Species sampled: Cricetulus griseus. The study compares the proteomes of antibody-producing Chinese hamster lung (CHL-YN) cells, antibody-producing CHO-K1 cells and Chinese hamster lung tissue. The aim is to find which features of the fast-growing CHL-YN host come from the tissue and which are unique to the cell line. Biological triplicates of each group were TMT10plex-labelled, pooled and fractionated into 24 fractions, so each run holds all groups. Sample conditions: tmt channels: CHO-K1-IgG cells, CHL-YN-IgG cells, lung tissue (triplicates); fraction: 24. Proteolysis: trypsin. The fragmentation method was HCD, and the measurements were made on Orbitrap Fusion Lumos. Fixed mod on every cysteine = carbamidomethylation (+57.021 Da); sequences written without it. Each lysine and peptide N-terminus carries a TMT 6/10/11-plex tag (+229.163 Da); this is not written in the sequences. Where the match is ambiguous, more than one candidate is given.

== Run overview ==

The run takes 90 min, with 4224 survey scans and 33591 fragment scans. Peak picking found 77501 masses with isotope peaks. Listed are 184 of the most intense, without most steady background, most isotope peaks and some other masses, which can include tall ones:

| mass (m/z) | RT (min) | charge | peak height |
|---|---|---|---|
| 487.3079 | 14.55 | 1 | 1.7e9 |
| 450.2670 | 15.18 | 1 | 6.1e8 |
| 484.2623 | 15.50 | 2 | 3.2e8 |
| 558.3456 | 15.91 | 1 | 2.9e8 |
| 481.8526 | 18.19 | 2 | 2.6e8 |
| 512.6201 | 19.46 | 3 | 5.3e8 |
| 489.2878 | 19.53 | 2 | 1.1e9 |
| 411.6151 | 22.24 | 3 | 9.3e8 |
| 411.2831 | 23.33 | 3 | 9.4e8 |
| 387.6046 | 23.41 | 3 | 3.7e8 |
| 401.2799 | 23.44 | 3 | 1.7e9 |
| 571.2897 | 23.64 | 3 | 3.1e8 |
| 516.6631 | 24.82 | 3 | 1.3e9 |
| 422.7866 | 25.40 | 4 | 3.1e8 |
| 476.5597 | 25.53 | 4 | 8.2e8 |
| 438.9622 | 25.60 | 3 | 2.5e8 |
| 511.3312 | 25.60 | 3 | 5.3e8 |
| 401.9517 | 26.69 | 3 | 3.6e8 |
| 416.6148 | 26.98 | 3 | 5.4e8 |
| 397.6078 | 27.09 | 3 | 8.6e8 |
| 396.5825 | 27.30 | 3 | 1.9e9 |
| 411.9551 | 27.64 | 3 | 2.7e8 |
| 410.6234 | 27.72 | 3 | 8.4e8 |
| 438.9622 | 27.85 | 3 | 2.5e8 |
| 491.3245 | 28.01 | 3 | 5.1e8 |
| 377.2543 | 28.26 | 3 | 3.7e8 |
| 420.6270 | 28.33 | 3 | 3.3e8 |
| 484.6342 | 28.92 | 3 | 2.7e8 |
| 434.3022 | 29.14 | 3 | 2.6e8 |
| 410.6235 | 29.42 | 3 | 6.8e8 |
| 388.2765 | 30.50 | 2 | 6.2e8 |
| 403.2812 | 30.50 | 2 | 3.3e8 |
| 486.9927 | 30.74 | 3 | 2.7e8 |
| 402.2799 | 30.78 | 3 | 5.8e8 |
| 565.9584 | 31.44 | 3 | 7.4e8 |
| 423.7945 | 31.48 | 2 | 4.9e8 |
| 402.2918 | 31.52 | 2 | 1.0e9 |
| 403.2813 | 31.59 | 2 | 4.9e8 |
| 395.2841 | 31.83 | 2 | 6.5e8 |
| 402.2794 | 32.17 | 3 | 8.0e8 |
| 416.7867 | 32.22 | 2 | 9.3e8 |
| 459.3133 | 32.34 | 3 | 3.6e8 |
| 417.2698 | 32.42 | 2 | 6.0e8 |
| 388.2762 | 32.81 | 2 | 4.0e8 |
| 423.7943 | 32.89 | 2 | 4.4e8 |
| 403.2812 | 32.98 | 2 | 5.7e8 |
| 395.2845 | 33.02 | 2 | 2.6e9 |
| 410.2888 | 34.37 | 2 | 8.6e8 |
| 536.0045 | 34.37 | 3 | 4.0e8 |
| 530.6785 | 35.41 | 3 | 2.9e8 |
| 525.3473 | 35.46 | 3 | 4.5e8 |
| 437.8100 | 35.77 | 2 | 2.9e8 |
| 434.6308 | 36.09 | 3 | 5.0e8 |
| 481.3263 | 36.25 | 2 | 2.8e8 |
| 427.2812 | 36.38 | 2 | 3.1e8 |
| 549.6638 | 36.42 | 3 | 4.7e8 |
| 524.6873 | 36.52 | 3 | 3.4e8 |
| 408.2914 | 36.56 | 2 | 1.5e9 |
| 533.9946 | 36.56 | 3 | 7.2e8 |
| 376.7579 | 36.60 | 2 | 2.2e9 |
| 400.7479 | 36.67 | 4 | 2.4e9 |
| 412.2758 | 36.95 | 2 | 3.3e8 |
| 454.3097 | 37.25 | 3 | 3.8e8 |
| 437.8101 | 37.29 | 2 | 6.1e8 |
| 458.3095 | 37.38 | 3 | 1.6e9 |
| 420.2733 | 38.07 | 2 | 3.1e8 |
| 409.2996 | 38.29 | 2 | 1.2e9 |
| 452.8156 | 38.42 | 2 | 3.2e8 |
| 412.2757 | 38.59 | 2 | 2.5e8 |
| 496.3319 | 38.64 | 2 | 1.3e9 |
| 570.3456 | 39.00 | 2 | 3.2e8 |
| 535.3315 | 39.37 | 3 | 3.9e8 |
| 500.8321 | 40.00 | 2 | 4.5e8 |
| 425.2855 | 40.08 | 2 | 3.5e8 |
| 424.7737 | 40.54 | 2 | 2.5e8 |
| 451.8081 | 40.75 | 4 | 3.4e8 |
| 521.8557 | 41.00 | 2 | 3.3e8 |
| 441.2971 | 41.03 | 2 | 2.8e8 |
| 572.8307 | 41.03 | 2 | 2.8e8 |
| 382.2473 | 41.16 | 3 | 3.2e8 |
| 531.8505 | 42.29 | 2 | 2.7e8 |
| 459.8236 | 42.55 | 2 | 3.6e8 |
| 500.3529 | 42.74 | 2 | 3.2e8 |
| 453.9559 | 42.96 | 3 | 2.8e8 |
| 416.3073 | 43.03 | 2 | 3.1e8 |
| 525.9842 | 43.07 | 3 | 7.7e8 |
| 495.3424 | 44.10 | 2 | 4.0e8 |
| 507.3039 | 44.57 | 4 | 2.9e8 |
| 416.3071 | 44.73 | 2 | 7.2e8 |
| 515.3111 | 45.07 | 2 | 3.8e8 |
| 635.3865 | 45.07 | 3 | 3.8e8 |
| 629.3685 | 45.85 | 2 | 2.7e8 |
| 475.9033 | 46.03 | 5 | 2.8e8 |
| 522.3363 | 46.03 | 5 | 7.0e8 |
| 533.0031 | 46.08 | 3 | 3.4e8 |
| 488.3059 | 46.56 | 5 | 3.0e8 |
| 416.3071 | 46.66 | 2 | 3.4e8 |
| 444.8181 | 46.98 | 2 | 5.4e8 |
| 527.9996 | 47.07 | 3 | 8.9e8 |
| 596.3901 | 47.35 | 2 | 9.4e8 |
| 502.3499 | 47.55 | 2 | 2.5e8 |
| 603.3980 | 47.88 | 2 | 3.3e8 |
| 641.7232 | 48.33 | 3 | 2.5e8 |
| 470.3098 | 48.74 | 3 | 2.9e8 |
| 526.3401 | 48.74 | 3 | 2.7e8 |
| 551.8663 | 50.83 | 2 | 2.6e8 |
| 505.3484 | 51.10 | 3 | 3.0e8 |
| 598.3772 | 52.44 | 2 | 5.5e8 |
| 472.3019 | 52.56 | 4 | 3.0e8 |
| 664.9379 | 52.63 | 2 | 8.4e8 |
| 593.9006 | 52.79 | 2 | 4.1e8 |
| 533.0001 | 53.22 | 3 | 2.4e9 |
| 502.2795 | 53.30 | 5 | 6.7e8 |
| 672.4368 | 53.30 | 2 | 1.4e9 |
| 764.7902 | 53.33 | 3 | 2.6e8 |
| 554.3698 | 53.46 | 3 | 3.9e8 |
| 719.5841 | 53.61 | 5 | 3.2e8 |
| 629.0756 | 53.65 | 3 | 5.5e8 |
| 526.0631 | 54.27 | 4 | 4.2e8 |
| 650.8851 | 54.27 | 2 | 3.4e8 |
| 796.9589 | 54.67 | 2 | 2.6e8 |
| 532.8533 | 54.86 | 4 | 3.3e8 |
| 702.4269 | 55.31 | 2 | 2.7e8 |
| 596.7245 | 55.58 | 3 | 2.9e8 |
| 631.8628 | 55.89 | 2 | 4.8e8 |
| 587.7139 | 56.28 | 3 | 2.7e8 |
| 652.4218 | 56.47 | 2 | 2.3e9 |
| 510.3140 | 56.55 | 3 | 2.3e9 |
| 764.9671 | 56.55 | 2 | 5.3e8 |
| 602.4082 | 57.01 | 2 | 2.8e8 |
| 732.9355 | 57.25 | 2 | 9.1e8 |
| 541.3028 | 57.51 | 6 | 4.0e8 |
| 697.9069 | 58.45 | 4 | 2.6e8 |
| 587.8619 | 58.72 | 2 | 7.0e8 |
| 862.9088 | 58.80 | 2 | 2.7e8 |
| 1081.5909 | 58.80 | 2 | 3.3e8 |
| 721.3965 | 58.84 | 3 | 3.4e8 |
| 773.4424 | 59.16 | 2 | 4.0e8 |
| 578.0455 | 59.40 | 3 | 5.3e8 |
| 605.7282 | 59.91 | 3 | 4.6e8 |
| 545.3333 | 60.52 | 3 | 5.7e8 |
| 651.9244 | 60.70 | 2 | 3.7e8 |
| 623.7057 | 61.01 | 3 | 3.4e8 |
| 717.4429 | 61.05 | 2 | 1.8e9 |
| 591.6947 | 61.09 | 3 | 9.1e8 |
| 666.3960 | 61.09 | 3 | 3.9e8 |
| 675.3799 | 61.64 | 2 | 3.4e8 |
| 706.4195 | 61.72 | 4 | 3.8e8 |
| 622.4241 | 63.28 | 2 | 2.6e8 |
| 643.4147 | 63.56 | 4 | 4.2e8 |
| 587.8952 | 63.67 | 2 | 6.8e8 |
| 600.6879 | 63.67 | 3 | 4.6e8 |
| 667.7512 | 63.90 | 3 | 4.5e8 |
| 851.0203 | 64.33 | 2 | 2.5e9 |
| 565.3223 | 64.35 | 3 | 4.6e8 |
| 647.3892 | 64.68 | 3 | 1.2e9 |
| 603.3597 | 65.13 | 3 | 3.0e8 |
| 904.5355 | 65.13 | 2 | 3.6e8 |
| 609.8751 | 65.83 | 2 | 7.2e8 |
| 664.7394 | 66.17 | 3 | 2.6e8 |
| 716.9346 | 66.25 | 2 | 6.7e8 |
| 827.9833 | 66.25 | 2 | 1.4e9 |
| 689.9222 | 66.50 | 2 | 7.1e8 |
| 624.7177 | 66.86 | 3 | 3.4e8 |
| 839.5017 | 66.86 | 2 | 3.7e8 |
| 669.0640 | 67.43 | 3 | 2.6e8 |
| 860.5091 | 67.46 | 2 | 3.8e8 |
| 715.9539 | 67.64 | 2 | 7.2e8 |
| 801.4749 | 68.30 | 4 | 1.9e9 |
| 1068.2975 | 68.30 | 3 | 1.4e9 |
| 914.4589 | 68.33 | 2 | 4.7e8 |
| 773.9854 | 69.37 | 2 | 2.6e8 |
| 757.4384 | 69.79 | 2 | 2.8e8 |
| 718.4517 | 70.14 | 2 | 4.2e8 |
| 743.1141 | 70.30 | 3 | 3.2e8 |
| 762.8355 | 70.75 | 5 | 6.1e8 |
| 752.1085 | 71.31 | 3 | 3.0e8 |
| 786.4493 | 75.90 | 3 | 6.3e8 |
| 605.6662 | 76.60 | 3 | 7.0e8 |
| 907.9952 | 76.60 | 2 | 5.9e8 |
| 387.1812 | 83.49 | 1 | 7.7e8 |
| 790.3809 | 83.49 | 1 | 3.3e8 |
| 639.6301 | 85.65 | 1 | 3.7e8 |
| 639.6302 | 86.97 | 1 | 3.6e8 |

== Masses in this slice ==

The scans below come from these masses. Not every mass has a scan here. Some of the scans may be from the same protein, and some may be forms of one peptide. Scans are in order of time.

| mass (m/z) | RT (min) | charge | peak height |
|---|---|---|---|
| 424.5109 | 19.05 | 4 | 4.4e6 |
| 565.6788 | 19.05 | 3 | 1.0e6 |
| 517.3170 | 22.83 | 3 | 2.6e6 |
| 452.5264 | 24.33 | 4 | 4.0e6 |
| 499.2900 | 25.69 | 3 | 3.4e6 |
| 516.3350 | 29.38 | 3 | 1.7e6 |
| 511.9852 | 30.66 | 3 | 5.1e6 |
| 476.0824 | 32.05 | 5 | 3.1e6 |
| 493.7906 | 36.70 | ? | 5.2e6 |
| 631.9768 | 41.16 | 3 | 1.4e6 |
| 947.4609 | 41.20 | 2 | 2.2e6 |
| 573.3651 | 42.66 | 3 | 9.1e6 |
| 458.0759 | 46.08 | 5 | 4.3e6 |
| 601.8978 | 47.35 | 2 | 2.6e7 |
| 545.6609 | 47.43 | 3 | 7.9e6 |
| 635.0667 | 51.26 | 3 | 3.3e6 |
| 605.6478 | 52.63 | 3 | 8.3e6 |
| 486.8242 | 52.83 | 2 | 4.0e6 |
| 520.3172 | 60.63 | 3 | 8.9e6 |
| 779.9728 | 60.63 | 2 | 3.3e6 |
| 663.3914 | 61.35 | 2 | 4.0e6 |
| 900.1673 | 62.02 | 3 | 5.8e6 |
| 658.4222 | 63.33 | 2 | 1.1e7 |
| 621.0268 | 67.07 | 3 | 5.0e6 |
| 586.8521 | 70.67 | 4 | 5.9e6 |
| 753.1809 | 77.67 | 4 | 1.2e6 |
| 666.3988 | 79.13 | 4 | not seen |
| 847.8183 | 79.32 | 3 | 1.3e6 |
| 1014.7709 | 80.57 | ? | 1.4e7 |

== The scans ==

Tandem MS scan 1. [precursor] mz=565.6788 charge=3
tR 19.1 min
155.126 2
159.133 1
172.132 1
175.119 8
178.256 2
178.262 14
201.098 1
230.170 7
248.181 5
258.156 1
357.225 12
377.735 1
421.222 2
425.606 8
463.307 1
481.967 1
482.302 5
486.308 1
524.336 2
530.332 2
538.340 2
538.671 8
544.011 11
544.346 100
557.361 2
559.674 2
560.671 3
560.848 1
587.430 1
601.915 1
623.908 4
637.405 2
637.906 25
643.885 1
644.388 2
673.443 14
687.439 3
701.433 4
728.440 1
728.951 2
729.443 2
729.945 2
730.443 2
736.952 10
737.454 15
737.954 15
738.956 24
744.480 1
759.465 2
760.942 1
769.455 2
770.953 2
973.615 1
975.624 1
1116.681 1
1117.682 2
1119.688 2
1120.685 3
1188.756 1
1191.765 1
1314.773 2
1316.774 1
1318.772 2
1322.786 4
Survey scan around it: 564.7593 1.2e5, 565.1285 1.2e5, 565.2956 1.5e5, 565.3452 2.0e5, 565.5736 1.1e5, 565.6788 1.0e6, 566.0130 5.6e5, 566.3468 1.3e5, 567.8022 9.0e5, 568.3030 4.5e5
Leading candidate: KKQSDVM[+15.9949]R
Estimated confidence: probable
Ion assignments: [(175.119, "y1"), (421.222, "y3"), (587.430, "b1"), (637.906, "b5^2"), (687.439, "b6^2"), (258.156, "y2-CH4SO"), (357.225, "y3-CH4SO"), (544.346, "parent-CH4SO^3"), (559.674, "parent-H2O^3"), (230.170, "cleaved tag")]

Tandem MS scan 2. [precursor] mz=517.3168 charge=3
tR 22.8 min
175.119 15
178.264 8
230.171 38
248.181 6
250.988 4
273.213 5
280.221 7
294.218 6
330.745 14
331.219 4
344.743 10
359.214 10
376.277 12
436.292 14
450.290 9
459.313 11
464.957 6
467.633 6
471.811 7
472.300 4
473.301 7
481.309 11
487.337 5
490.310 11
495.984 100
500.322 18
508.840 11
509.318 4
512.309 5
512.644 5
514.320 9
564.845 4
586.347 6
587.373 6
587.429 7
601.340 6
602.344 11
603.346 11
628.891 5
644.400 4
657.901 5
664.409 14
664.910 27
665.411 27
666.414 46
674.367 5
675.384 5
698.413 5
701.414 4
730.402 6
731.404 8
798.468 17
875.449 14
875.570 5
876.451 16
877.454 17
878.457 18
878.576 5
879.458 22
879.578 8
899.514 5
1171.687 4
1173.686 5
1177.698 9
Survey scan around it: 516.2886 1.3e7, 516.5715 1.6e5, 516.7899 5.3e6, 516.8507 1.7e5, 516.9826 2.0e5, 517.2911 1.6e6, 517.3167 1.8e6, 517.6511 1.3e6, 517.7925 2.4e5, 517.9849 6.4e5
Leading candidate: KTPNQM[+15.9949]K
Estimated confidence: probable
Ion assignments: [(376.277, "y1"), (587.429, "b1"), (294.218, "b1^2"), (344.743, "b2^2"), (450.290, "b4^2"), (514.320, "b5^2"), (459.313, "y2-CH4SO"), (587.373, "y3-CH4SO"), (701.414, "y4-CH4SO"), (798.468, "y5-CH4SO"), (899.514, "y6-CH4SO"), (495.984, "parent-CH4SO^3"), (230.171, "cleaved tag")]

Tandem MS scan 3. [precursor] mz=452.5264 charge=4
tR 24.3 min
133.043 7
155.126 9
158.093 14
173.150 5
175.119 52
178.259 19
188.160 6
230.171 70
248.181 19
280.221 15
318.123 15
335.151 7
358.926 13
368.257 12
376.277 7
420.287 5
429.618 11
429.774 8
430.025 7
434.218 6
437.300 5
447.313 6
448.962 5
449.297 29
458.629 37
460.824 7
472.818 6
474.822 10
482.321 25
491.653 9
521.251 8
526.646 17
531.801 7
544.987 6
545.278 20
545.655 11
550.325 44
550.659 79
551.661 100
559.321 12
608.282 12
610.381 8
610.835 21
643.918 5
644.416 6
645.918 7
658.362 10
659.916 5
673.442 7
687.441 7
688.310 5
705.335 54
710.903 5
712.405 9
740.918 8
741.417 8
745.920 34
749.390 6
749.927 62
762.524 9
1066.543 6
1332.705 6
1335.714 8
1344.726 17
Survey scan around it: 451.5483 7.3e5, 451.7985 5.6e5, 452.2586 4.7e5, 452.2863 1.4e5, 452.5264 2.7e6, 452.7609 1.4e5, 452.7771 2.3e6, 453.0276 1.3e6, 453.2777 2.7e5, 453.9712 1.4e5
Leading candidate: KGTKPSSVCR
Estimated confidence: secure
Ion assignments: [(175.119, "y1"), (335.151, "y2"), (434.218, "y3"), (521.251, "y4"), (608.282, "y5"), (705.335, "y6"), (531.801, "y7^2"), (610.835, "y9^2"), (368.257, "b4^3"), (643.918, "b6^2"), (429.618, "b6^3"), (687.441, "b7^2"), (458.629, "b7^3"), (491.653, "b8^3"), (158.093, "y1-NH3"), (318.123, "y2-NH3"), (688.310, "y6-NH3"), (133.043, "C(cam) immonium"), (230.171, "cleaved tag"), (644.416, "b6^2 M+1")]

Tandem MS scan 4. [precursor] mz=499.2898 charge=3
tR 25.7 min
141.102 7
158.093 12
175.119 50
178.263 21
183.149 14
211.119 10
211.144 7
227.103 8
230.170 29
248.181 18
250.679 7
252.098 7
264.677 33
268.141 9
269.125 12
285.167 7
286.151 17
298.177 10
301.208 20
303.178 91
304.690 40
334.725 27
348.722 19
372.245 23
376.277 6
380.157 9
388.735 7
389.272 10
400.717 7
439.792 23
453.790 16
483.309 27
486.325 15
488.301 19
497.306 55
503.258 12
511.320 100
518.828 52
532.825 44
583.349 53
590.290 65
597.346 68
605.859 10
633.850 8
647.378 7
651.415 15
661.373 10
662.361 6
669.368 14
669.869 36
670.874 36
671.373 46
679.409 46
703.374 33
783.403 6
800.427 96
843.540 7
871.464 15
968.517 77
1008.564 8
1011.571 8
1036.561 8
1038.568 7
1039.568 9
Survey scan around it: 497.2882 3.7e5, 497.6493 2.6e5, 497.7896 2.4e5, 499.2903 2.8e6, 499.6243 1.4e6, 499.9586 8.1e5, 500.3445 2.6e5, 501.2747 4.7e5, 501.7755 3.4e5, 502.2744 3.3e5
Leading candidate: AARPAPLSAEQR
Estimated confidence: secure
Ion assignments: [(175.119, "y1"), (303.178, "y2"), (503.258, "y4"), (590.290, "y5"), (703.374, "y6"), (800.427, "y7"), (400.717, "y7^2"), (871.464, "y8"), (968.517, "y9"), (301.208, "b1"), (372.245, "b2"), (264.677, "b3^2"), (348.722, "b5^2"), (453.790, "b7^2"), (497.306, "b8^2"), (532.825, "b9^2"), (597.346, "b10^2"), (661.373, "b11^2"), (158.093, "y1-NH3"), (285.167, "y2-H2O"), (286.151, "y2-NH3"), (783.403, "y7-NH3"), (511.320, "b3-NH3"), (304.690, "b4-NH3^2"), (679.409, "b5-NH3"), (388.735, "b6-NH3^2"), (488.301, "b8-H2O^2"), (183.149, "internal PL-CO"), (211.144, "internal PL"), (298.177, "internal PLS"), (230.170, "cleaved tag")]

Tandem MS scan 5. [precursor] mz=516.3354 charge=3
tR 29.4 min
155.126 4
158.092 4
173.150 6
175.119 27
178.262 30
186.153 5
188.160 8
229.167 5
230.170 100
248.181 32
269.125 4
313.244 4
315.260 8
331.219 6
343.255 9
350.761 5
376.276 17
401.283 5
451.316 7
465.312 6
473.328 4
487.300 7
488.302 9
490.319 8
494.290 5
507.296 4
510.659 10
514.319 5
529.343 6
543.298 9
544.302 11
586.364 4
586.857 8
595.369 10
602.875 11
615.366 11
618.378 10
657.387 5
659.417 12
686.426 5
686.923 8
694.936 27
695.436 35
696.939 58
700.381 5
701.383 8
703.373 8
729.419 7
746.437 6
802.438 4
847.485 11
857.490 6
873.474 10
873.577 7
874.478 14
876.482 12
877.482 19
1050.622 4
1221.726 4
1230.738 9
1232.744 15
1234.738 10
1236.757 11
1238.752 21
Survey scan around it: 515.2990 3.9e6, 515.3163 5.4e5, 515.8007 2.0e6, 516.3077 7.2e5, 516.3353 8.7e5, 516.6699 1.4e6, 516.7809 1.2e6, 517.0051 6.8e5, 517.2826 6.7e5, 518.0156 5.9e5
Leading candidate: LKTQQNK
Estimated confidence: secure
Ion assignments: [(376.276, "y1"), (490.319, "y2"), (618.378, "y3"), (746.437, "y4"), (847.485, "y5"), (602.875, "y6^2"), (343.255, "b1"), (350.761, "b2^2"), (401.283, "b3^2"), (465.312, "b4^2"), (529.343, "b5^2"), (586.364, "b6^2"), (315.260, "a1"), (510.659, "parent-NH3^3"), (230.170, "cleaved tag")]

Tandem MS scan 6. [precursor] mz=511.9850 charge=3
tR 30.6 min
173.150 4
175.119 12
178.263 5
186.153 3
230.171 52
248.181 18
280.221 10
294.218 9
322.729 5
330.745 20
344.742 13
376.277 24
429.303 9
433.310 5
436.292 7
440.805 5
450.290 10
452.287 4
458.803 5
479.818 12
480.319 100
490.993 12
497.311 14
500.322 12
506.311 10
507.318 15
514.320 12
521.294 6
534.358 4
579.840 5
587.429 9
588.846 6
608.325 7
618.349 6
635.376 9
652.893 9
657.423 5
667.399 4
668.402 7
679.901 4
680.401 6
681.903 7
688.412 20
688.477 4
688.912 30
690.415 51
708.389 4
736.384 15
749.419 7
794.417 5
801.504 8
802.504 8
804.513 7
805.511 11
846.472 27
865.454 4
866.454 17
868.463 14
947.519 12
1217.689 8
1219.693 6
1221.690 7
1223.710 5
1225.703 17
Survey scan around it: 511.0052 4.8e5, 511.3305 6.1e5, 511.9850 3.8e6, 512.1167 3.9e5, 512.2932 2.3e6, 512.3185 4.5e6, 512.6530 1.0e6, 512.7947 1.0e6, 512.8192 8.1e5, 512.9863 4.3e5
Relative to scan 2, this peptide measures about 16.00 Da lighter. Shared peaks include scan 2's b1, b1^2, b2^2, b4^2, b5^2 and y1.
Leading candidate: KTPNQMK
Estimated confidence: secure
Ion assignments: [(376.277, "y1"), (507.318, "y2"), (635.376, "y3"), (749.419, "y4"), (846.472, "y5"), (947.519, "y6"), (587.429, "b1"), (294.218, "b1^2"), (688.477, "b2"), (344.742, "b2^2"), (450.290, "b4^2"), (514.320, "b5^2"), (579.840, "b6^2"), (618.349, "y3-NH3"), (506.311, "parent-NH3^3"), (230.171, "cleaved tag")]

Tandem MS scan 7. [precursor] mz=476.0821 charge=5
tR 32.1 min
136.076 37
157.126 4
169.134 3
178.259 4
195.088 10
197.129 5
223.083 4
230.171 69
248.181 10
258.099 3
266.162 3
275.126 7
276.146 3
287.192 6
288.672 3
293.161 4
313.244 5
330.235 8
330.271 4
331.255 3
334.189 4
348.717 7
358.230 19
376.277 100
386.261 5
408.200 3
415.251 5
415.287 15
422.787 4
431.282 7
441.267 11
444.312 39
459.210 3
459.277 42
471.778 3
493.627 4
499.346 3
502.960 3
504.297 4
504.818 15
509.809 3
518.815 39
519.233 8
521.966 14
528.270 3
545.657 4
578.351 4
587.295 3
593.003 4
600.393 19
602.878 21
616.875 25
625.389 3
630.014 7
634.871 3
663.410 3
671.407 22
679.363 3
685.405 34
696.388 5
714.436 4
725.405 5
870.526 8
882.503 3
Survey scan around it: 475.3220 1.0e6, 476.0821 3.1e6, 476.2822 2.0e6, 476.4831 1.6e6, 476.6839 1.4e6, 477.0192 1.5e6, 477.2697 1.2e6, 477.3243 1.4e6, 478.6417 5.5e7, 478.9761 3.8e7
Leading candidate: GATYGKPVHHGVNQ[-17.0265]LK
Estimated confidence: uncertain
Alternative assignments: GATYGKPVHHGVN[-17.0265]QLK (outside chance)
Same sequence; the site is what is uncertain.
Ion assignments, taking the likeliest candidate: [(376.277, "y1"), (600.393, "y3"), (714.436, "y4"), (870.526, "y6"), (504.297, "y7^2"), (287.192, "b1"), (358.230, "b2"), (459.277, "b3"), (679.363, "b5"), (518.815, "b6^2"), (616.875, "b8^2"), (685.405, "b9^2"), (502.960, "b10^3"), (521.966, "b11^3"), (593.003, "b13^3"), (630.014, "b14^3"), (441.267, "b3-H2O"), (509.809, "b6-H2O^2"), (330.235, "a2"), (431.282, "a3"), (169.134, "internal PV-CO"), (195.088, "internal HG"), (197.129, "internal PV"), (275.126, "internal HH"), (334.189, "internal PVH"), (408.200, "internal HGVN"), (415.287, "internal GK"), (528.270, "internal PVHHG"), (578.351, "internal YGK"), (136.076, "Y immonium"), (230.171, "cleaved tag")]

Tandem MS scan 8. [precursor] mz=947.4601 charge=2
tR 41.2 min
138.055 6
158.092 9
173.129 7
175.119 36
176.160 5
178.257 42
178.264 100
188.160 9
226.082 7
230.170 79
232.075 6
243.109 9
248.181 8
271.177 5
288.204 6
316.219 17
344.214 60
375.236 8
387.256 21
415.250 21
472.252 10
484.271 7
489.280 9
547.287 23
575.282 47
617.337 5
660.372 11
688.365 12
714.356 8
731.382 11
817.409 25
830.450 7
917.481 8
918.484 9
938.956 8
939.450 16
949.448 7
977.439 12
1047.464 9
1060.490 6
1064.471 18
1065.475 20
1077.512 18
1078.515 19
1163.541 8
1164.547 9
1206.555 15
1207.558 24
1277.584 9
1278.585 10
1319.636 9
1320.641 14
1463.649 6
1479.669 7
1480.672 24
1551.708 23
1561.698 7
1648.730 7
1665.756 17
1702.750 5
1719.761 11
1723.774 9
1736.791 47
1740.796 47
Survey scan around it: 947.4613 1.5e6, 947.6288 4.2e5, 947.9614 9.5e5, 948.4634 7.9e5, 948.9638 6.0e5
Leading candidate: NACIECSVNQNSIR
Estimated confidence: secure
Ion assignments: [(175.119, "y1"), (288.204, "y2"), (375.236, "y3"), (489.280, "y4"), (617.337, "y5"), (731.382, "y6"), (830.450, "y7"), (917.481, "y8"), (1077.512, "y9"), (1206.555, "y10"), (1319.636, "y11"), (1479.669, "y12"), (344.214, "b1"), (415.250, "b2"), (575.282, "b3"), (688.365, "b4"), (817.409, "b5"), (977.439, "b6"), (1064.471, "b7"), (1163.541, "b8"), (1277.584, "b9"), (158.092, "y1-NH3"), (271.177, "y2-NH3"), (472.252, "y4-NH3"), (714.356, "y6-NH3"), (1060.490, "y9-NH3"), (316.219, "a1"), (387.256, "a2"), (547.287, "a3"), (660.372, "a4"), (949.448, "a6"), (938.956, "parent-NH3^2"), (232.075, "internal AC"), (243.109, "internal NQ"), (230.170, "cleaved tag"), (918.484, "y8 M+1"), (939.450, "parent-NH3^2 M+1"), (1065.475, "b7 M+1"), (1078.515, "y9 M+1"), (1164.547, "b8 M+1"), (1278.585, "b9 M+1"), (1320.641, "y11 M+1")]

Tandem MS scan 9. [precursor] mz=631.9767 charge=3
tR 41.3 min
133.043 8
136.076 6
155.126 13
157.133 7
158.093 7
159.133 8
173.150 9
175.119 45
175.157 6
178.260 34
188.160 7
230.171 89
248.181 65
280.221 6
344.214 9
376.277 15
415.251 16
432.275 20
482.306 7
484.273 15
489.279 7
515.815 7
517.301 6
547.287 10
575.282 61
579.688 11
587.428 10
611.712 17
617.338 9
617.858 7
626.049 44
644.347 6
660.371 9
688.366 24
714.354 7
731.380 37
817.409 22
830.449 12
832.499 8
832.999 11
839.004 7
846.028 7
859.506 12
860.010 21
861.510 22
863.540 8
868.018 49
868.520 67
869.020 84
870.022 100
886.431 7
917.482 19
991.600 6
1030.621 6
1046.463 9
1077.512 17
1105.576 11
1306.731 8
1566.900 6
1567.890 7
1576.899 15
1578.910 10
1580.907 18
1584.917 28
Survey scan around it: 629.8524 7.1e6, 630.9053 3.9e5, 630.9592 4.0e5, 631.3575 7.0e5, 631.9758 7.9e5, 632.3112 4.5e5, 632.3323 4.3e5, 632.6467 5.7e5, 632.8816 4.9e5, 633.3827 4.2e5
The same neutral mass as scan 8, at another charge and at about the same time. The peaks in common include that scan's b5, y1, y4, y5, y6, y7, y8 and y9.
Leading candidate: NACIECSVNQNSIR
Estimated confidence: secure
Ion assignments: [(175.119, "y1"), (489.279, "y4"), (617.338, "y5"), (731.380, "y6"), (830.449, "y7"), (917.482, "y8"), (1077.512, "y9"), (344.214, "b1"), (415.251, "b2"), (575.282, "b3"), (688.366, "b4"), (817.409, "b5"), (158.093, "y1-NH3"), (714.354, "y6-NH3"), (1046.463, "b7-H2O"), (547.287, "a3"), (660.371, "a4"), (133.043, "C(cam) immonium"), (230.171, "cleaved tag")]
Probably co-isolated: KFEQLKQER/3 at m/z 631.72, with b3 863.540, b4 991.600, y6 1030.621, y8 1306.731

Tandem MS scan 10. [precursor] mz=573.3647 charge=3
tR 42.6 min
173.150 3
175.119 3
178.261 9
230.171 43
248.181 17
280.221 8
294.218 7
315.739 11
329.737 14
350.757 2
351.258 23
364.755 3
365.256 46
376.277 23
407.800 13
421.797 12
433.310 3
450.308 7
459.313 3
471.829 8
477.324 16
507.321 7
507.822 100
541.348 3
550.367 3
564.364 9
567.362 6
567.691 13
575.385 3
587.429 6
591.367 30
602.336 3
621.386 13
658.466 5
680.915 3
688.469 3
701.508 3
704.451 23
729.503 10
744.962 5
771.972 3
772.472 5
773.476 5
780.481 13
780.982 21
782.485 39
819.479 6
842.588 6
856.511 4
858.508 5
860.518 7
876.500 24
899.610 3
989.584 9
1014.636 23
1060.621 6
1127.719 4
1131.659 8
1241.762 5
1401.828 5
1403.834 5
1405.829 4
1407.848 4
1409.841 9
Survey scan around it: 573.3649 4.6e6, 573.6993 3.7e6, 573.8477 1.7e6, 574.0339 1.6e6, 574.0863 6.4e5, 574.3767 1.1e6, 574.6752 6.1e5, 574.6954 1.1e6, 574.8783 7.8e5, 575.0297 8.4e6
Leading candidate: KAAIGDINTK
Estimated confidence: secure
Ion assignments: [(376.277, "y1"), (477.324, "y2"), (591.367, "y3"), (704.451, "y4"), (819.479, "y5"), (876.500, "y6"), (989.584, "y7"), (1060.621, "y8"), (1131.659, "y9"), (587.429, "b1"), (294.218, "b1^2"), (658.466, "b2"), (329.737, "b2^2"), (729.503, "b3"), (365.256, "b3^2"), (842.588, "b4"), (421.797, "b4^2"), (899.610, "b5"), (450.308, "b5^2"), (1014.636, "b6"), (507.822, "b6^2"), (1127.719, "b7"), (564.364, "b7^2"), (1241.762, "b8"), (621.386, "b8^2"), (459.313, "y2-H2O"), (701.508, "a3"), (567.362, "parent-H2O^3"), (567.691, "parent-NH3^3"), (230.171, "cleaved tag")]

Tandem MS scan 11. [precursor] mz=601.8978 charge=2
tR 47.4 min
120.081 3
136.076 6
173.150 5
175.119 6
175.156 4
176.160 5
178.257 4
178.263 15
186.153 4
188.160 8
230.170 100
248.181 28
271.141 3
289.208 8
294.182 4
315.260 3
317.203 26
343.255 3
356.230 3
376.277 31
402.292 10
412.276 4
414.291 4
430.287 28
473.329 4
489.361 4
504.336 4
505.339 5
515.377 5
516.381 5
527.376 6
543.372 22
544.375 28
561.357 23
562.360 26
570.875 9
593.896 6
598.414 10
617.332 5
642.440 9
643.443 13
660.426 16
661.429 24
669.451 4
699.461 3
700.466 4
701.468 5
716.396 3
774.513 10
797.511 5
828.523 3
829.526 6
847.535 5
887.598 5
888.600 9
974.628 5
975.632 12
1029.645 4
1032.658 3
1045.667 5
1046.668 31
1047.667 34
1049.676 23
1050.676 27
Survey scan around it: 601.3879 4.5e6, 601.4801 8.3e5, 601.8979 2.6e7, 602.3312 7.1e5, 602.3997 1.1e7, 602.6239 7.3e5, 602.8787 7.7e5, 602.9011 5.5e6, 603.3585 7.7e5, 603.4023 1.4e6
Leading candidate: SLIVGQK
Estimated confidence: secure
Ion assignments: [(376.277, "y1"), (504.336, "y2"), (561.357, "y3"), (660.426, "y4"), (317.203, "b1"), (430.287, "b2"), (543.372, "b3"), (642.440, "b4"), (699.461, "b5"), (412.276, "b2-H2O"), (289.208, "a1"), (402.292, "a2"), (515.377, "a3"), (230.170, "cleaved tag")]

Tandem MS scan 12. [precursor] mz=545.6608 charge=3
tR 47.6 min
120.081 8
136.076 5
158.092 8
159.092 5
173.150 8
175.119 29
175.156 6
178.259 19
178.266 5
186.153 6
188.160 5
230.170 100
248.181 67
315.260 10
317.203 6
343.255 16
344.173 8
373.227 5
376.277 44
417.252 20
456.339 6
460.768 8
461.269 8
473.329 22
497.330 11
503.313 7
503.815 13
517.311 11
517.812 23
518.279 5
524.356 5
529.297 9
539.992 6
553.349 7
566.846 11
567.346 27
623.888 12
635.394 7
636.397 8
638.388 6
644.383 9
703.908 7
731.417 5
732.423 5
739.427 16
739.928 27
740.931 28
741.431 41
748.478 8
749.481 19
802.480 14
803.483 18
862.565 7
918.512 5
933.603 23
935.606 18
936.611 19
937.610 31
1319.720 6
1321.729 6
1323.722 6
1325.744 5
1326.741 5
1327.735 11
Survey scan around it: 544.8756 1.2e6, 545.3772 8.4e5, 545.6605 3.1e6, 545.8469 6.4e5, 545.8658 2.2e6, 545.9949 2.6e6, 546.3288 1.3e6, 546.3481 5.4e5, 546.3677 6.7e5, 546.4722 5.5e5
Leading candidate: MKDSLVLQSR
Estimated confidence: probable
Ion assignments: [(175.119, "y1"), (802.480, "y7"), (417.252, "b3^2"), (460.768, "b4^2"), (517.311, "b5^2"), (566.846, "b6^2"), (158.092, "y1-NH3"), (539.992, "parent-NH3^3"), (230.170, "cleaved tag"), (461.269, "b4^2 M+1")]

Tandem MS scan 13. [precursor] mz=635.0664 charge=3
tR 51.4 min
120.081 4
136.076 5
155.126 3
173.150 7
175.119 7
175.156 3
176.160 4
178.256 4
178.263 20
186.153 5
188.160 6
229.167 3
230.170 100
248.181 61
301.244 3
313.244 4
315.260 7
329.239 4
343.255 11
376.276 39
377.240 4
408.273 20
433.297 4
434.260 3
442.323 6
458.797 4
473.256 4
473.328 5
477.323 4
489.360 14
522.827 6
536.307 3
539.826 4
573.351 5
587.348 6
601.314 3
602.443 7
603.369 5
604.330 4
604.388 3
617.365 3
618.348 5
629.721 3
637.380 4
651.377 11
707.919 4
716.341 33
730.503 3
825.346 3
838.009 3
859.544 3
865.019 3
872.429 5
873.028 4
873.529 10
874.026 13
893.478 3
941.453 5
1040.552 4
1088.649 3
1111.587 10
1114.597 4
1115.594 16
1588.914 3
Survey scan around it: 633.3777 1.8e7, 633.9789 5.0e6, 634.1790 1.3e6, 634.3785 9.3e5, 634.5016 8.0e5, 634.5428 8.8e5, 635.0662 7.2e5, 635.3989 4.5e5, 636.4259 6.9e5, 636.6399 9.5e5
Leading candidate: LKDTQEQLLK
Estimated confidence: secure
Ion assignments: [(376.276, "y1"), (489.360, "y2"), (602.443, "y3"), (730.503, "y4"), (859.544, "y5"), (1088.649, "y7"), (343.255, "b1"), (408.273, "b3^2"), (458.797, "b4^2"), (522.827, "b5^2"), (587.348, "b6^2"), (651.377, "b7^2"), (707.919, "b8^2"), (315.260, "a1"), (230.170, "cleaved tag")]

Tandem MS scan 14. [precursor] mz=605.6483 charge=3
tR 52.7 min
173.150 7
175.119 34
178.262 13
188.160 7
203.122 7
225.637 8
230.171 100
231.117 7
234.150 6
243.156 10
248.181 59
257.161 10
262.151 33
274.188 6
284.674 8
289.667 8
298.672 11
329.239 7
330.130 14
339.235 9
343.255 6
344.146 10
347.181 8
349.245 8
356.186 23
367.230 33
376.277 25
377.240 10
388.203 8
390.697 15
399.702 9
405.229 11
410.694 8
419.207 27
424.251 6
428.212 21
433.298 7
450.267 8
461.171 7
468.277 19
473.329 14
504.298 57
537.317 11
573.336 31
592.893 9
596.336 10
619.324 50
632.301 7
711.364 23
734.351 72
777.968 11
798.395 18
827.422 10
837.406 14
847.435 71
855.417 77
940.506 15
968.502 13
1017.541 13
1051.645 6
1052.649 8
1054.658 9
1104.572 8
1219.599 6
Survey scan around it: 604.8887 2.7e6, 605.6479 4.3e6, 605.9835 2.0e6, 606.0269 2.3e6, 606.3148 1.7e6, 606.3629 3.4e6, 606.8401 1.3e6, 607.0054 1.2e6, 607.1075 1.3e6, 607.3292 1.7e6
Leading candidate: HTQDSGIIDDVMVR
Estimated confidence: secure
Ion assignments: [(175.119, "y1"), (274.188, "y2"), (405.229, "y3"), (504.298, "y4"), (619.324, "y5"), (734.351, "y6"), (847.435, "y7"), (1017.541, "y9"), (1104.572, "y10"), (1219.599, "y11"), (367.230, "b1"), (468.277, "b2"), (596.336, "b3"), (298.672, "b3^2"), (711.364, "b4"), (356.186, "b4^2"), (798.395, "b5"), (399.702, "b5^2"), (855.417, "b6"), (428.212, "b6^2"), (968.502, "b7"), (257.161, "y2-NH3"), (388.203, "y3-NH3"), (450.267, "b2-H2O"), (225.637, "b2-H2O^2"), (289.667, "b3-H2O^2"), (347.181, "b4-H2O^2"), (390.697, "b5-H2O^2"), (837.406, "b6-H2O"), (419.207, "b6-H2O^2"), (339.235, "a1"), (827.422, "a6"), (940.506, "a7"), (203.122, "internal VM-CO"), (231.117, "internal VM"), (330.130, "internal DDV"), (344.146, "internal IDD"), (461.171, "internal DDVM"), (230.171, "cleaved tag")]

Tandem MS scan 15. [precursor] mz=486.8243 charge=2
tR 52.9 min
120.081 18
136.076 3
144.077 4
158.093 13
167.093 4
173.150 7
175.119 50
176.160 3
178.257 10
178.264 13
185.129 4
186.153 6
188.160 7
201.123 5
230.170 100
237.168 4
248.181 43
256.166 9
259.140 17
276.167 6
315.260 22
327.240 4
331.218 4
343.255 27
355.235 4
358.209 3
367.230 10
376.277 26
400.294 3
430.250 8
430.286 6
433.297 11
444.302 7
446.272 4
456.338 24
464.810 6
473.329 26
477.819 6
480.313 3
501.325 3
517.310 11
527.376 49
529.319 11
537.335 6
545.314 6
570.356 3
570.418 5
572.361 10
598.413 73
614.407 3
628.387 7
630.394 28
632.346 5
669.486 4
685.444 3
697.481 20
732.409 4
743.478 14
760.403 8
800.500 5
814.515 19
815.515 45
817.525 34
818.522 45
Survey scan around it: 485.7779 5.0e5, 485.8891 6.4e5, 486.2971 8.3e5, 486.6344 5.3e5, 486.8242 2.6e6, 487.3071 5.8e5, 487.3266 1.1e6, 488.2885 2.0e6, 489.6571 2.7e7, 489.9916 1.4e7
Leading candidate: ILAAVTR
Estimated confidence: favoured
Alternative assignments: LLAAVTR (outside chance)
Mass alone cannot separate the I and L versions.
Ion assignments, taking the likeliest candidate: [(175.119, "y1"), (276.167, "y2"), (446.272, "y4"), (517.310, "y5"), (630.394, "y6"), (343.255, "b1"), (456.338, "b2"), (527.376, "b3"), (598.413, "b4"), (697.481, "b5"), (158.093, "y1-NH3"), (259.140, "y2-NH3"), (358.209, "y3-NH3"), (315.260, "a1"), (570.418, "a4"), (669.486, "a5"), (477.819, "parent-H2O^2"), (256.166, "internal LAA"), (355.235, "internal LAAV"), (230.170, "cleaved tag")]

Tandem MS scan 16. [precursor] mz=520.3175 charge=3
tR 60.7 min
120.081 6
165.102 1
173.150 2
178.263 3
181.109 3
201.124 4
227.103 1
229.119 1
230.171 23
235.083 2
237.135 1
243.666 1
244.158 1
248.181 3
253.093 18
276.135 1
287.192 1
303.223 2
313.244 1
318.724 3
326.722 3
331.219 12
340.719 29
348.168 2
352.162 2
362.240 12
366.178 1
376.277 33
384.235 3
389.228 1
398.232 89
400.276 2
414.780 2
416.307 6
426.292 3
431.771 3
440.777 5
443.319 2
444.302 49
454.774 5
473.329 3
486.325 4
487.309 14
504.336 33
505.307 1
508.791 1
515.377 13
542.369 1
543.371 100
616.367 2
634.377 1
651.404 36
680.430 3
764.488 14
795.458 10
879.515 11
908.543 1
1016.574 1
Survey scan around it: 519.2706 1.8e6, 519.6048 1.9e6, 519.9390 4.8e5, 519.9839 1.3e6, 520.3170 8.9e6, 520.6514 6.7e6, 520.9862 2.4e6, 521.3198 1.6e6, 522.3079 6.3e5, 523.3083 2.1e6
Leading candidate: TLVHDLFQK
Estimated confidence: secure
Ion assignments: [(376.277, "y1"), (504.336, "y2"), (651.404, "y3"), (764.488, "y4"), (879.515, "y5"), (1016.574, "y6"), (508.791, "y6^2"), (331.219, "b1"), (444.302, "b2"), (543.371, "b3"), (680.430, "b4"), (340.719, "b4^2"), (795.458, "b5"), (398.232, "b5^2"), (908.543, "b6"), (454.774, "b6^2"), (486.325, "y2-H2O"), (487.309, "y2-NH3"), (244.158, "y2-NH3^2"), (634.377, "y3-NH3"), (426.292, "b2-H2O"), (389.228, "b5-H2O^2"), (303.223, "a1"), (416.307, "a2"), (515.377, "a3"), (201.124, "internal DL-CO"), (229.119, "internal DL"), (237.135, "internal VH"), (253.093, "internal HD"), (276.135, "internal FQ"), (352.162, "internal VHD"), (366.178, "internal HDL"), (120.081, "F immonium"), (230.171, "cleaved tag")]

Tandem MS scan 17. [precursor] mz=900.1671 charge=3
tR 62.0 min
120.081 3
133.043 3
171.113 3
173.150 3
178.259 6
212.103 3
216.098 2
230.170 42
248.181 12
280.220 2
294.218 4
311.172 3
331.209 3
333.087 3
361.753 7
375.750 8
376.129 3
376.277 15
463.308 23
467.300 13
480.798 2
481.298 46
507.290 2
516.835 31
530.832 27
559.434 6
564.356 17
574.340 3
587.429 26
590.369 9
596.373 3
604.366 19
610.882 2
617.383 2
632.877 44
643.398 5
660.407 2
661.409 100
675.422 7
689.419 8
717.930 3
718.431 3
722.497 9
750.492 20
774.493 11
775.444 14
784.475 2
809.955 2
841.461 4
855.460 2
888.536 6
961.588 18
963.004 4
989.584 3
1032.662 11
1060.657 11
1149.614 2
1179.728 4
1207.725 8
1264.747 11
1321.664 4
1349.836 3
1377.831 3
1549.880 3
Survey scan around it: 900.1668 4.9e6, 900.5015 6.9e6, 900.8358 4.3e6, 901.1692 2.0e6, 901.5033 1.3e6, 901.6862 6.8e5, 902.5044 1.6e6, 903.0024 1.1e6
Leading candidate: KYPNVFGIGDCTNLPTSK
Estimated confidence: secure
Ion assignments: [(376.277, "y1"), (463.308, "y2"), (564.356, "y3"), (661.409, "y4"), (331.209, "y4^2"), (774.493, "y5"), (888.536, "y6"), (989.584, "y7"), (1149.614, "y8"), (1321.664, "y10"), (587.429, "b1"), (294.218, "b1^2"), (750.492, "b2"), (375.750, "b2^2"), (961.588, "b4"), (481.298, "b4^2"), (1060.657, "b5"), (530.832, "b5^2"), (1207.725, "b6"), (604.366, "b6^2"), (1264.747, "b7"), (632.877, "b7^2"), (1377.831, "b8"), (689.419, "b8^2"), (717.930, "b9^2"), (1549.880, "b10"), (775.444, "b10^2"), (855.460, "b11^2"), (963.004, "b13^2"), (643.398, "y4-H2O"), (559.434, "a1"), (722.497, "a2"), (1032.662, "a5"), (1179.728, "a6"), (1349.836, "a8"), (171.113, "internal GI"), (212.103, "internal PN"), (216.098, "internal TN"), (311.172, "internal PNV"), (333.087, "internal GDC"), (376.129, "internal CTN"), (120.081, "F immonium"), (133.043, "C(cam) immonium"), (230.170, "cleaved tag"), (718.431, "b9^2 M+1")]

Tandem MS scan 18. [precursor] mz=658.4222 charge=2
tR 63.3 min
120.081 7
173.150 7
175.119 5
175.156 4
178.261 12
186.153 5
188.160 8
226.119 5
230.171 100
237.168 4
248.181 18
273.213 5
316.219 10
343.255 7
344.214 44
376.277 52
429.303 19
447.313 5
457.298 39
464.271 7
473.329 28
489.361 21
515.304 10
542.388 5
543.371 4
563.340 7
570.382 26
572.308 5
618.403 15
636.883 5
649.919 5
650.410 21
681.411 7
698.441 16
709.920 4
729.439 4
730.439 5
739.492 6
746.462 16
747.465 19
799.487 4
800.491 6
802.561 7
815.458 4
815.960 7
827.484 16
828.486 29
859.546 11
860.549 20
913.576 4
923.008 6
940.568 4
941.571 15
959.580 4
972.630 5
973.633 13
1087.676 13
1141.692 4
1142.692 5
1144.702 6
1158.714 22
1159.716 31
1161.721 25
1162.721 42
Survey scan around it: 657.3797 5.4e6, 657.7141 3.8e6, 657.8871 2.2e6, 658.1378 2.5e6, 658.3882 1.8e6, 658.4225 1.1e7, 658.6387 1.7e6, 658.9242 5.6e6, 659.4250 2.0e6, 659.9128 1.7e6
Leading candidate: NLLQELK
Estimated confidence: secure
Ion assignments: [(376.277, "y1"), (489.361, "y2"), (618.403, "y3"), (746.462, "y4"), (859.546, "y5"), (972.630, "y6"), (344.214, "b1"), (457.298, "b2"), (570.382, "b3"), (698.441, "b4"), (827.484, "b5"), (940.568, "b6"), (729.439, "y4-NH3"), (681.411, "b4-NH3"), (316.219, "a1"), (429.303, "a2"), (542.388, "a3"), (799.487, "a5"), (230.171, "cleaved tag")]

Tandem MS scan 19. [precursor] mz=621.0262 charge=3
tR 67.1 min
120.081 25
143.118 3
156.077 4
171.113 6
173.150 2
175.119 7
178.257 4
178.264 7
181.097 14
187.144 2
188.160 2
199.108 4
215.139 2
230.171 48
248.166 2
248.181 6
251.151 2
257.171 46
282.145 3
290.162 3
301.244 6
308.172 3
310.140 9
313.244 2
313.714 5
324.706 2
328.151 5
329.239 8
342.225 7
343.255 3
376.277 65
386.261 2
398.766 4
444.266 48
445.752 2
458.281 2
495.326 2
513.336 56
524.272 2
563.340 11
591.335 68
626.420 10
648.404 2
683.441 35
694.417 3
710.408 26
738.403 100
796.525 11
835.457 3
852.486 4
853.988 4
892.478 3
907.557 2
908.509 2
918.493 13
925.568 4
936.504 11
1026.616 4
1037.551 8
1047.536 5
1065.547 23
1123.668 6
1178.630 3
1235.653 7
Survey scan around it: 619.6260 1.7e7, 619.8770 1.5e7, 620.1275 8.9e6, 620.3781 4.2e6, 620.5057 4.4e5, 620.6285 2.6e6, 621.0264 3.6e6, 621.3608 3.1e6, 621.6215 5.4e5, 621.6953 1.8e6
Leading candidate: VDFFPTEIGLHK
Estimated confidence: secure
Ion assignments: [(376.277, "y1"), (513.336, "y2"), (257.171, "y2^2"), (626.420, "y3"), (313.714, "y3^2"), (683.441, "y4"), (342.225, "y4^2"), (796.525, "y5"), (398.766, "y5^2"), (925.568, "y6"), (1026.616, "y7"), (1123.668, "y8"), (329.239, "b1"), (444.266, "b2"), (591.335, "b3"), (738.403, "b4"), (835.457, "b5"), (936.504, "b6"), (1065.547, "b7"), (1178.630, "b8"), (1235.653, "b9"), (495.326, "y2-H2O"), (907.557, "y6-H2O"), (918.493, "b6-H2O"), (1047.536, "b7-H2O"), (301.244, "a1"), (563.340, "a3"), (710.408, "a4"), (908.509, "a6"), (1037.551, "a7"), (143.118, "internal IG-CO"), (171.113, "internal IG"), (181.097, "internal PT-H2O"), (199.108, "internal PT"), (251.151, "internal LH"), (308.172, "internal GLH"), (310.140, "internal PTE-H2O"), (328.151, "internal PTE"), (120.081, "F immonium"), (230.171, "cleaved tag")]

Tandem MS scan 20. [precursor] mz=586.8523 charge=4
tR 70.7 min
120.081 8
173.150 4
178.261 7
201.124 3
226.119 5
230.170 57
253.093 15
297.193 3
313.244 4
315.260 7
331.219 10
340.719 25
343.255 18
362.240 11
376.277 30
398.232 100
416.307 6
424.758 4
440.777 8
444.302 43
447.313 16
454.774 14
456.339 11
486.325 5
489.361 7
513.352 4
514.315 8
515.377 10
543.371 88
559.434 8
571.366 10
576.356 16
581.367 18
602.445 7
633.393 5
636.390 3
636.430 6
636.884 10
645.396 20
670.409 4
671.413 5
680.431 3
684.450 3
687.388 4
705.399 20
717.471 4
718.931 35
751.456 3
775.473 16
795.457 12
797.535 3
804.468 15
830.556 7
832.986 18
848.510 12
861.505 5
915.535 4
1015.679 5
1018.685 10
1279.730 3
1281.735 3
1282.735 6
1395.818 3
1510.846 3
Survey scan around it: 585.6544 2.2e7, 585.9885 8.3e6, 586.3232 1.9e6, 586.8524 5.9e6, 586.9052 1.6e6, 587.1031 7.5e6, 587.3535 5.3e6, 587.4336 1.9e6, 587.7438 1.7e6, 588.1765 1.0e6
Against scan 16, this peptide measures about 785.45 Da heavier. The peaks in common include scan 16's b2, b3, b4, b4^2, b5, b5^2, b6^2 and y1.
Leading candidate: TLVHDLFQKVEEAK
Estimated confidence: secure
Ion assignments: [(376.277, "y1"), (447.313, "y2"), (576.356, "y3"), (705.399, "y4"), (804.468, "y5"), (581.367, "y6^2"), (645.396, "y7^2"), (718.931, "y8^2"), (775.473, "y9^2"), (832.986, "y10^2"), (331.219, "b1"), (444.302, "b2"), (543.371, "b3"), (680.431, "b4"), (340.719, "b4^2"), (795.457, "b5"), (398.232, "b5^2"), (454.774, "b6^2"), (514.315, "b9^3"), (687.388, "y4-H2O"), (636.390, "y7-H2O^2"), (636.884, "y7-NH3^2"), (416.307, "a2"), (515.377, "a3"), (253.093, "internal HD"), (486.325, "internal QK"), (633.393, "internal FQK"), (120.081, "F immonium"), (230.170, "cleaved tag")]

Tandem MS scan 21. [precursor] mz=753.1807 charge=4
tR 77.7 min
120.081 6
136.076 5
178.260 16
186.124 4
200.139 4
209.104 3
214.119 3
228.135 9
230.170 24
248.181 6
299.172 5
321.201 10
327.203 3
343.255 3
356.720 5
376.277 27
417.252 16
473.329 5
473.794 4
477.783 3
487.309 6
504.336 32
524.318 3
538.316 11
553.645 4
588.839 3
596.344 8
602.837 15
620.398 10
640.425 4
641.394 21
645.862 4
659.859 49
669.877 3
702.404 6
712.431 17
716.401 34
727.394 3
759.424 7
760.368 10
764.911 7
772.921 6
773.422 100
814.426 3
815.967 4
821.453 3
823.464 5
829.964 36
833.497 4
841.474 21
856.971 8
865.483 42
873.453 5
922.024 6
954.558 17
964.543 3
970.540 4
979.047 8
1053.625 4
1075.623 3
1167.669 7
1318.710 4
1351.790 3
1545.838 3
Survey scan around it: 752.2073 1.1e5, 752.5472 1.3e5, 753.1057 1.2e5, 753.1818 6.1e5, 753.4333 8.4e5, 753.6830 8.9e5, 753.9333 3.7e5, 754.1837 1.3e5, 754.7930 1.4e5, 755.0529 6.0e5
Leading candidate: MKDLEENLNIAINVIEAHQK
Estimated confidence: secure
Ion assignments: [(376.277, "y1"), (504.336, "y2"), (641.394, "y3"), (321.201, "y3^2"), (712.431, "y4"), (356.720, "y4^2"), (841.474, "y5"), (954.558, "y6"), (477.783, "y6^2"), (1053.625, "y7"), (1167.669, "y8"), (1351.790, "y10"), (833.497, "b3"), (417.252, "b3^2"), (473.794, "b4^2"), (1075.623, "b5"), (538.316, "b5^2"), (602.837, "b6^2"), (1318.710, "b7"), (659.859, "b7^2"), (716.401, "b8^2"), (1545.838, "b9"), (773.422, "b9^2"), (829.964, "b10^2"), (865.483, "b11^2"), (922.024, "b12^2"), (979.047, "b13^2"), (487.309, "y2-NH3"), (823.464, "y5-H2O"), (764.911, "b9-NH3^2"), (821.453, "b10-NH3^2"), (856.971, "b11-NH3^2"), (970.540, "b13-NH3^2"), (186.124, "internal NV-CO"), (200.139, "internal NL-CO"), (209.104, "internal AH"), (214.119, "internal NV"), (228.135, "internal NL"), (299.172, "internal NIA"), (327.203, "internal INV"), (230.170, "cleaved tag")]
Probably co-isolated: ATENDIYNFFSPLNPMR/3 at m/z 753.37, with y6 727.394, b5 760.368, y7 814.426, b6 873.453

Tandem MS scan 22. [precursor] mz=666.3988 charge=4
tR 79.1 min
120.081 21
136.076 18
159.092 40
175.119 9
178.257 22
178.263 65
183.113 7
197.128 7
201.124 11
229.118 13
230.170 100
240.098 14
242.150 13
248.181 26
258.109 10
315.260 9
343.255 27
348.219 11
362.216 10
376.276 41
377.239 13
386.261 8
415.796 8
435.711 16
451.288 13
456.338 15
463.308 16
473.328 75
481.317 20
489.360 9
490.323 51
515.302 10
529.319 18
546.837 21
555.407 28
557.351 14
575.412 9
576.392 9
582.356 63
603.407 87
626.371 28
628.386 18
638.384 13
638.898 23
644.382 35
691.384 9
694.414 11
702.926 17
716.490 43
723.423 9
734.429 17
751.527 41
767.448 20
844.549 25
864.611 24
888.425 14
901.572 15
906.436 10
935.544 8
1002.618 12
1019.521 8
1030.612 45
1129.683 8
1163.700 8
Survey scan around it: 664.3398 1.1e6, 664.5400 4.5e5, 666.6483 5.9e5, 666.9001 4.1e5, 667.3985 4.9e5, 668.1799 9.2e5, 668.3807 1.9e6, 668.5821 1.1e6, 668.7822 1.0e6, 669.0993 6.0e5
Leading candidate: FLILQGEVEQIAMMKPK
Estimated confidence: secure
Ion assignments: [(376.276, "y1"), (473.328, "y2"), (415.796, "y3^2"), (481.317, "y4^2"), (546.837, "y5^2"), (1163.700, "y6"), (582.356, "y6^2"), (638.898, "y7^2"), (702.926, "y8^2"), (767.448, "y9^2"), (377.239, "b1"), (490.323, "b2"), (603.407, "b3"), (716.490, "b4"), (844.549, "b5"), (901.572, "b6"), (1030.612, "b7"), (1129.683, "b8"), (694.414, "y8-NH3^2"), (575.412, "a3"), (1002.618, "a7"), (201.124, "internal EV-CO"), (229.118, "internal EV"), (240.098, "internal EQ-H2O"), (242.150, "internal LQ"), (258.109, "internal EQ"), (691.384, "internal AMMK"), (120.081, "F immonium"), (230.170, "cleaved tag")]

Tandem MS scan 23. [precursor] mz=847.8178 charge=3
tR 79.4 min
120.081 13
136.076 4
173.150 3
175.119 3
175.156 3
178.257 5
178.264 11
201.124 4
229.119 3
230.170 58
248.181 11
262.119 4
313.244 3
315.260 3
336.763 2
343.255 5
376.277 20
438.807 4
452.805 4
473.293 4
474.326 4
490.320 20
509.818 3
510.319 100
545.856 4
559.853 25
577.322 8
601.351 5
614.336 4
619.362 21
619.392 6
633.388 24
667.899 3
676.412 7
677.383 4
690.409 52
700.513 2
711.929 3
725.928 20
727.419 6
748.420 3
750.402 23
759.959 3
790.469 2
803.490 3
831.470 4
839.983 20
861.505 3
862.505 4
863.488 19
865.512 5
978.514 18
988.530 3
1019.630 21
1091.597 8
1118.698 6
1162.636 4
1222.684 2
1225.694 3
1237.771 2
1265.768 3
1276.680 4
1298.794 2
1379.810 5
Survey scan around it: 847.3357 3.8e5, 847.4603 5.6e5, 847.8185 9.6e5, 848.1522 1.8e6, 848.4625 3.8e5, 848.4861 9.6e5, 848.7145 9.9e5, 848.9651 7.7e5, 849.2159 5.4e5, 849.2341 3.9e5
Leading candidate: LKGFDVFNALDLMENK
Estimated confidence: secure
Ion assignments: [(376.277, "y1"), (490.320, "y2"), (619.362, "y3"), (750.402, "y4"), (863.488, "y5"), (978.514, "y6"), (1091.597, "y7"), (1162.636, "y8"), (1276.680, "y9"), (343.255, "b1"), (700.513, "b2"), (452.805, "b4^2"), (1019.630, "b5"), (510.319, "b5^2"), (1118.698, "b6"), (559.853, "b6^2"), (1265.768, "b7"), (633.388, "b7^2"), (1379.810, "b8"), (690.409, "b8^2"), (725.928, "b9^2"), (839.983, "b11^2"), (473.293, "y2-NH3"), (601.351, "y3-H2O"), (831.470, "b11-NH3^2"), (315.260, "a1"), (1237.771, "a7"), (201.124, "internal LD-CO"), (229.119, "internal LD"), (262.119, "internal FN"), (677.383, "internal KGFD"), (120.081, "F immonium"), (230.170, "cleaved tag")]

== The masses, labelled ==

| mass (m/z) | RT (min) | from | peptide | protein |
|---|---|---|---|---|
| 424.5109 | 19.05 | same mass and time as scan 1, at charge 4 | KKQSDVM[+15.9949]R | Rpl15 |
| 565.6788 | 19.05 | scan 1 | KKQSDVM[+15.9949]R | Rpl15 |
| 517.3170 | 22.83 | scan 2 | KTPNQM[+15.9949]K | Srsf10 |
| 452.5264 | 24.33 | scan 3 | KGTKPSSVCR | Smc4 |
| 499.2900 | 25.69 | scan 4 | AARPAPLSAEQR | Endod1 |
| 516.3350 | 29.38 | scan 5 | LKTQQNK | Smc4 |
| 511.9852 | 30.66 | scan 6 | KTPNQMK | Srsf10 |
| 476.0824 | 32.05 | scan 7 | GATYGKPVHHGVNQ[-17.0265]LK (only a guess) | Rpl15, if the peptide is right |
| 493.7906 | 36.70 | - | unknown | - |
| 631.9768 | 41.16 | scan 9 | NACIECSVNQNSIR | Atxn10 |
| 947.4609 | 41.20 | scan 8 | NACIECSVNQNSIR | Atxn10 |
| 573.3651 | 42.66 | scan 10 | KAAIGDINTK | Smc4 |
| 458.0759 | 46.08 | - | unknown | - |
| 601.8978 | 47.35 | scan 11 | SLIVGQK | Tgm2 |
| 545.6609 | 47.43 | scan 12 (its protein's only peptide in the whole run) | MKDSLVLQSR | Ciao1 (rests on one peptide) |
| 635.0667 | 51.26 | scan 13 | LKDTQEQLLK | Rock2 |
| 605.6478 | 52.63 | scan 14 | HTQDSGIIDDVMVR | Endod1 |
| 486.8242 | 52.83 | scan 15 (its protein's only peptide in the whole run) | ILAAVTR (I or L uncertain) | Serine/threonine-protein kinase N1 (G3HD16) (rests on one peptide) |
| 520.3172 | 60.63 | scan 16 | TLVHDLFQK | Smc4 |
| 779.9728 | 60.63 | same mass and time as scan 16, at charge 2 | TLVHDLFQK | Smc4 |
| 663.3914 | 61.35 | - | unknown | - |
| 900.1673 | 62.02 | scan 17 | KYPNVFGIGDCTNLPTSK | Sqor |
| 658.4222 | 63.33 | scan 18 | NLLQELK | Smc4 |
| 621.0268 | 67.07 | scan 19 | VDFFPTEIGLHK | Tgm2 |
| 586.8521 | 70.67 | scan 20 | TLVHDLFQKVEEAK | Smc4 |
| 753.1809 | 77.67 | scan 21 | MKDLEENLNIAINVIEAHQK | Atxn10 |
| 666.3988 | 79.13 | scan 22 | FLILQGEVEQIAMMKPK | Smc4 |
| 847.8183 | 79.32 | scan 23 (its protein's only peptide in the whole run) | LKGFDVFNALDLMENK | Nmt2 (rests on one peptide) |
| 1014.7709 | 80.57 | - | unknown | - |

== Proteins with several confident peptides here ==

- Scans 3, 5, 10, 16, 18, 20 and 22: 7 peptides of Structural maintenance of chromosomes protein (Smc4, A0A8C2MZE3). These scans cover residues 4-13, 223-239, 536-545, 572-585, 897-903 and 990-996 of its 1286 residues.
- Scans 4 and 14: 2 peptides of Endonuclease domain containing 1 (Endod1, A0A061I7Y2). These scans cover residues 83-94 and 239-252 of its 500 residues.
- Scans 8, 9 and 21: 2 peptides of Ataxin-10 (Atxn10, A0A9J7F631). These scans cover residues 90-103 and 190-209 of its 523 residues.
- Scans 11 and 19: 2 peptides of Protein-glutamine gamma-glutamyltransferase 2 (Tgm2, G3GXZ0). These scans cover residues 419-425 and 651-662 of its 686 residues.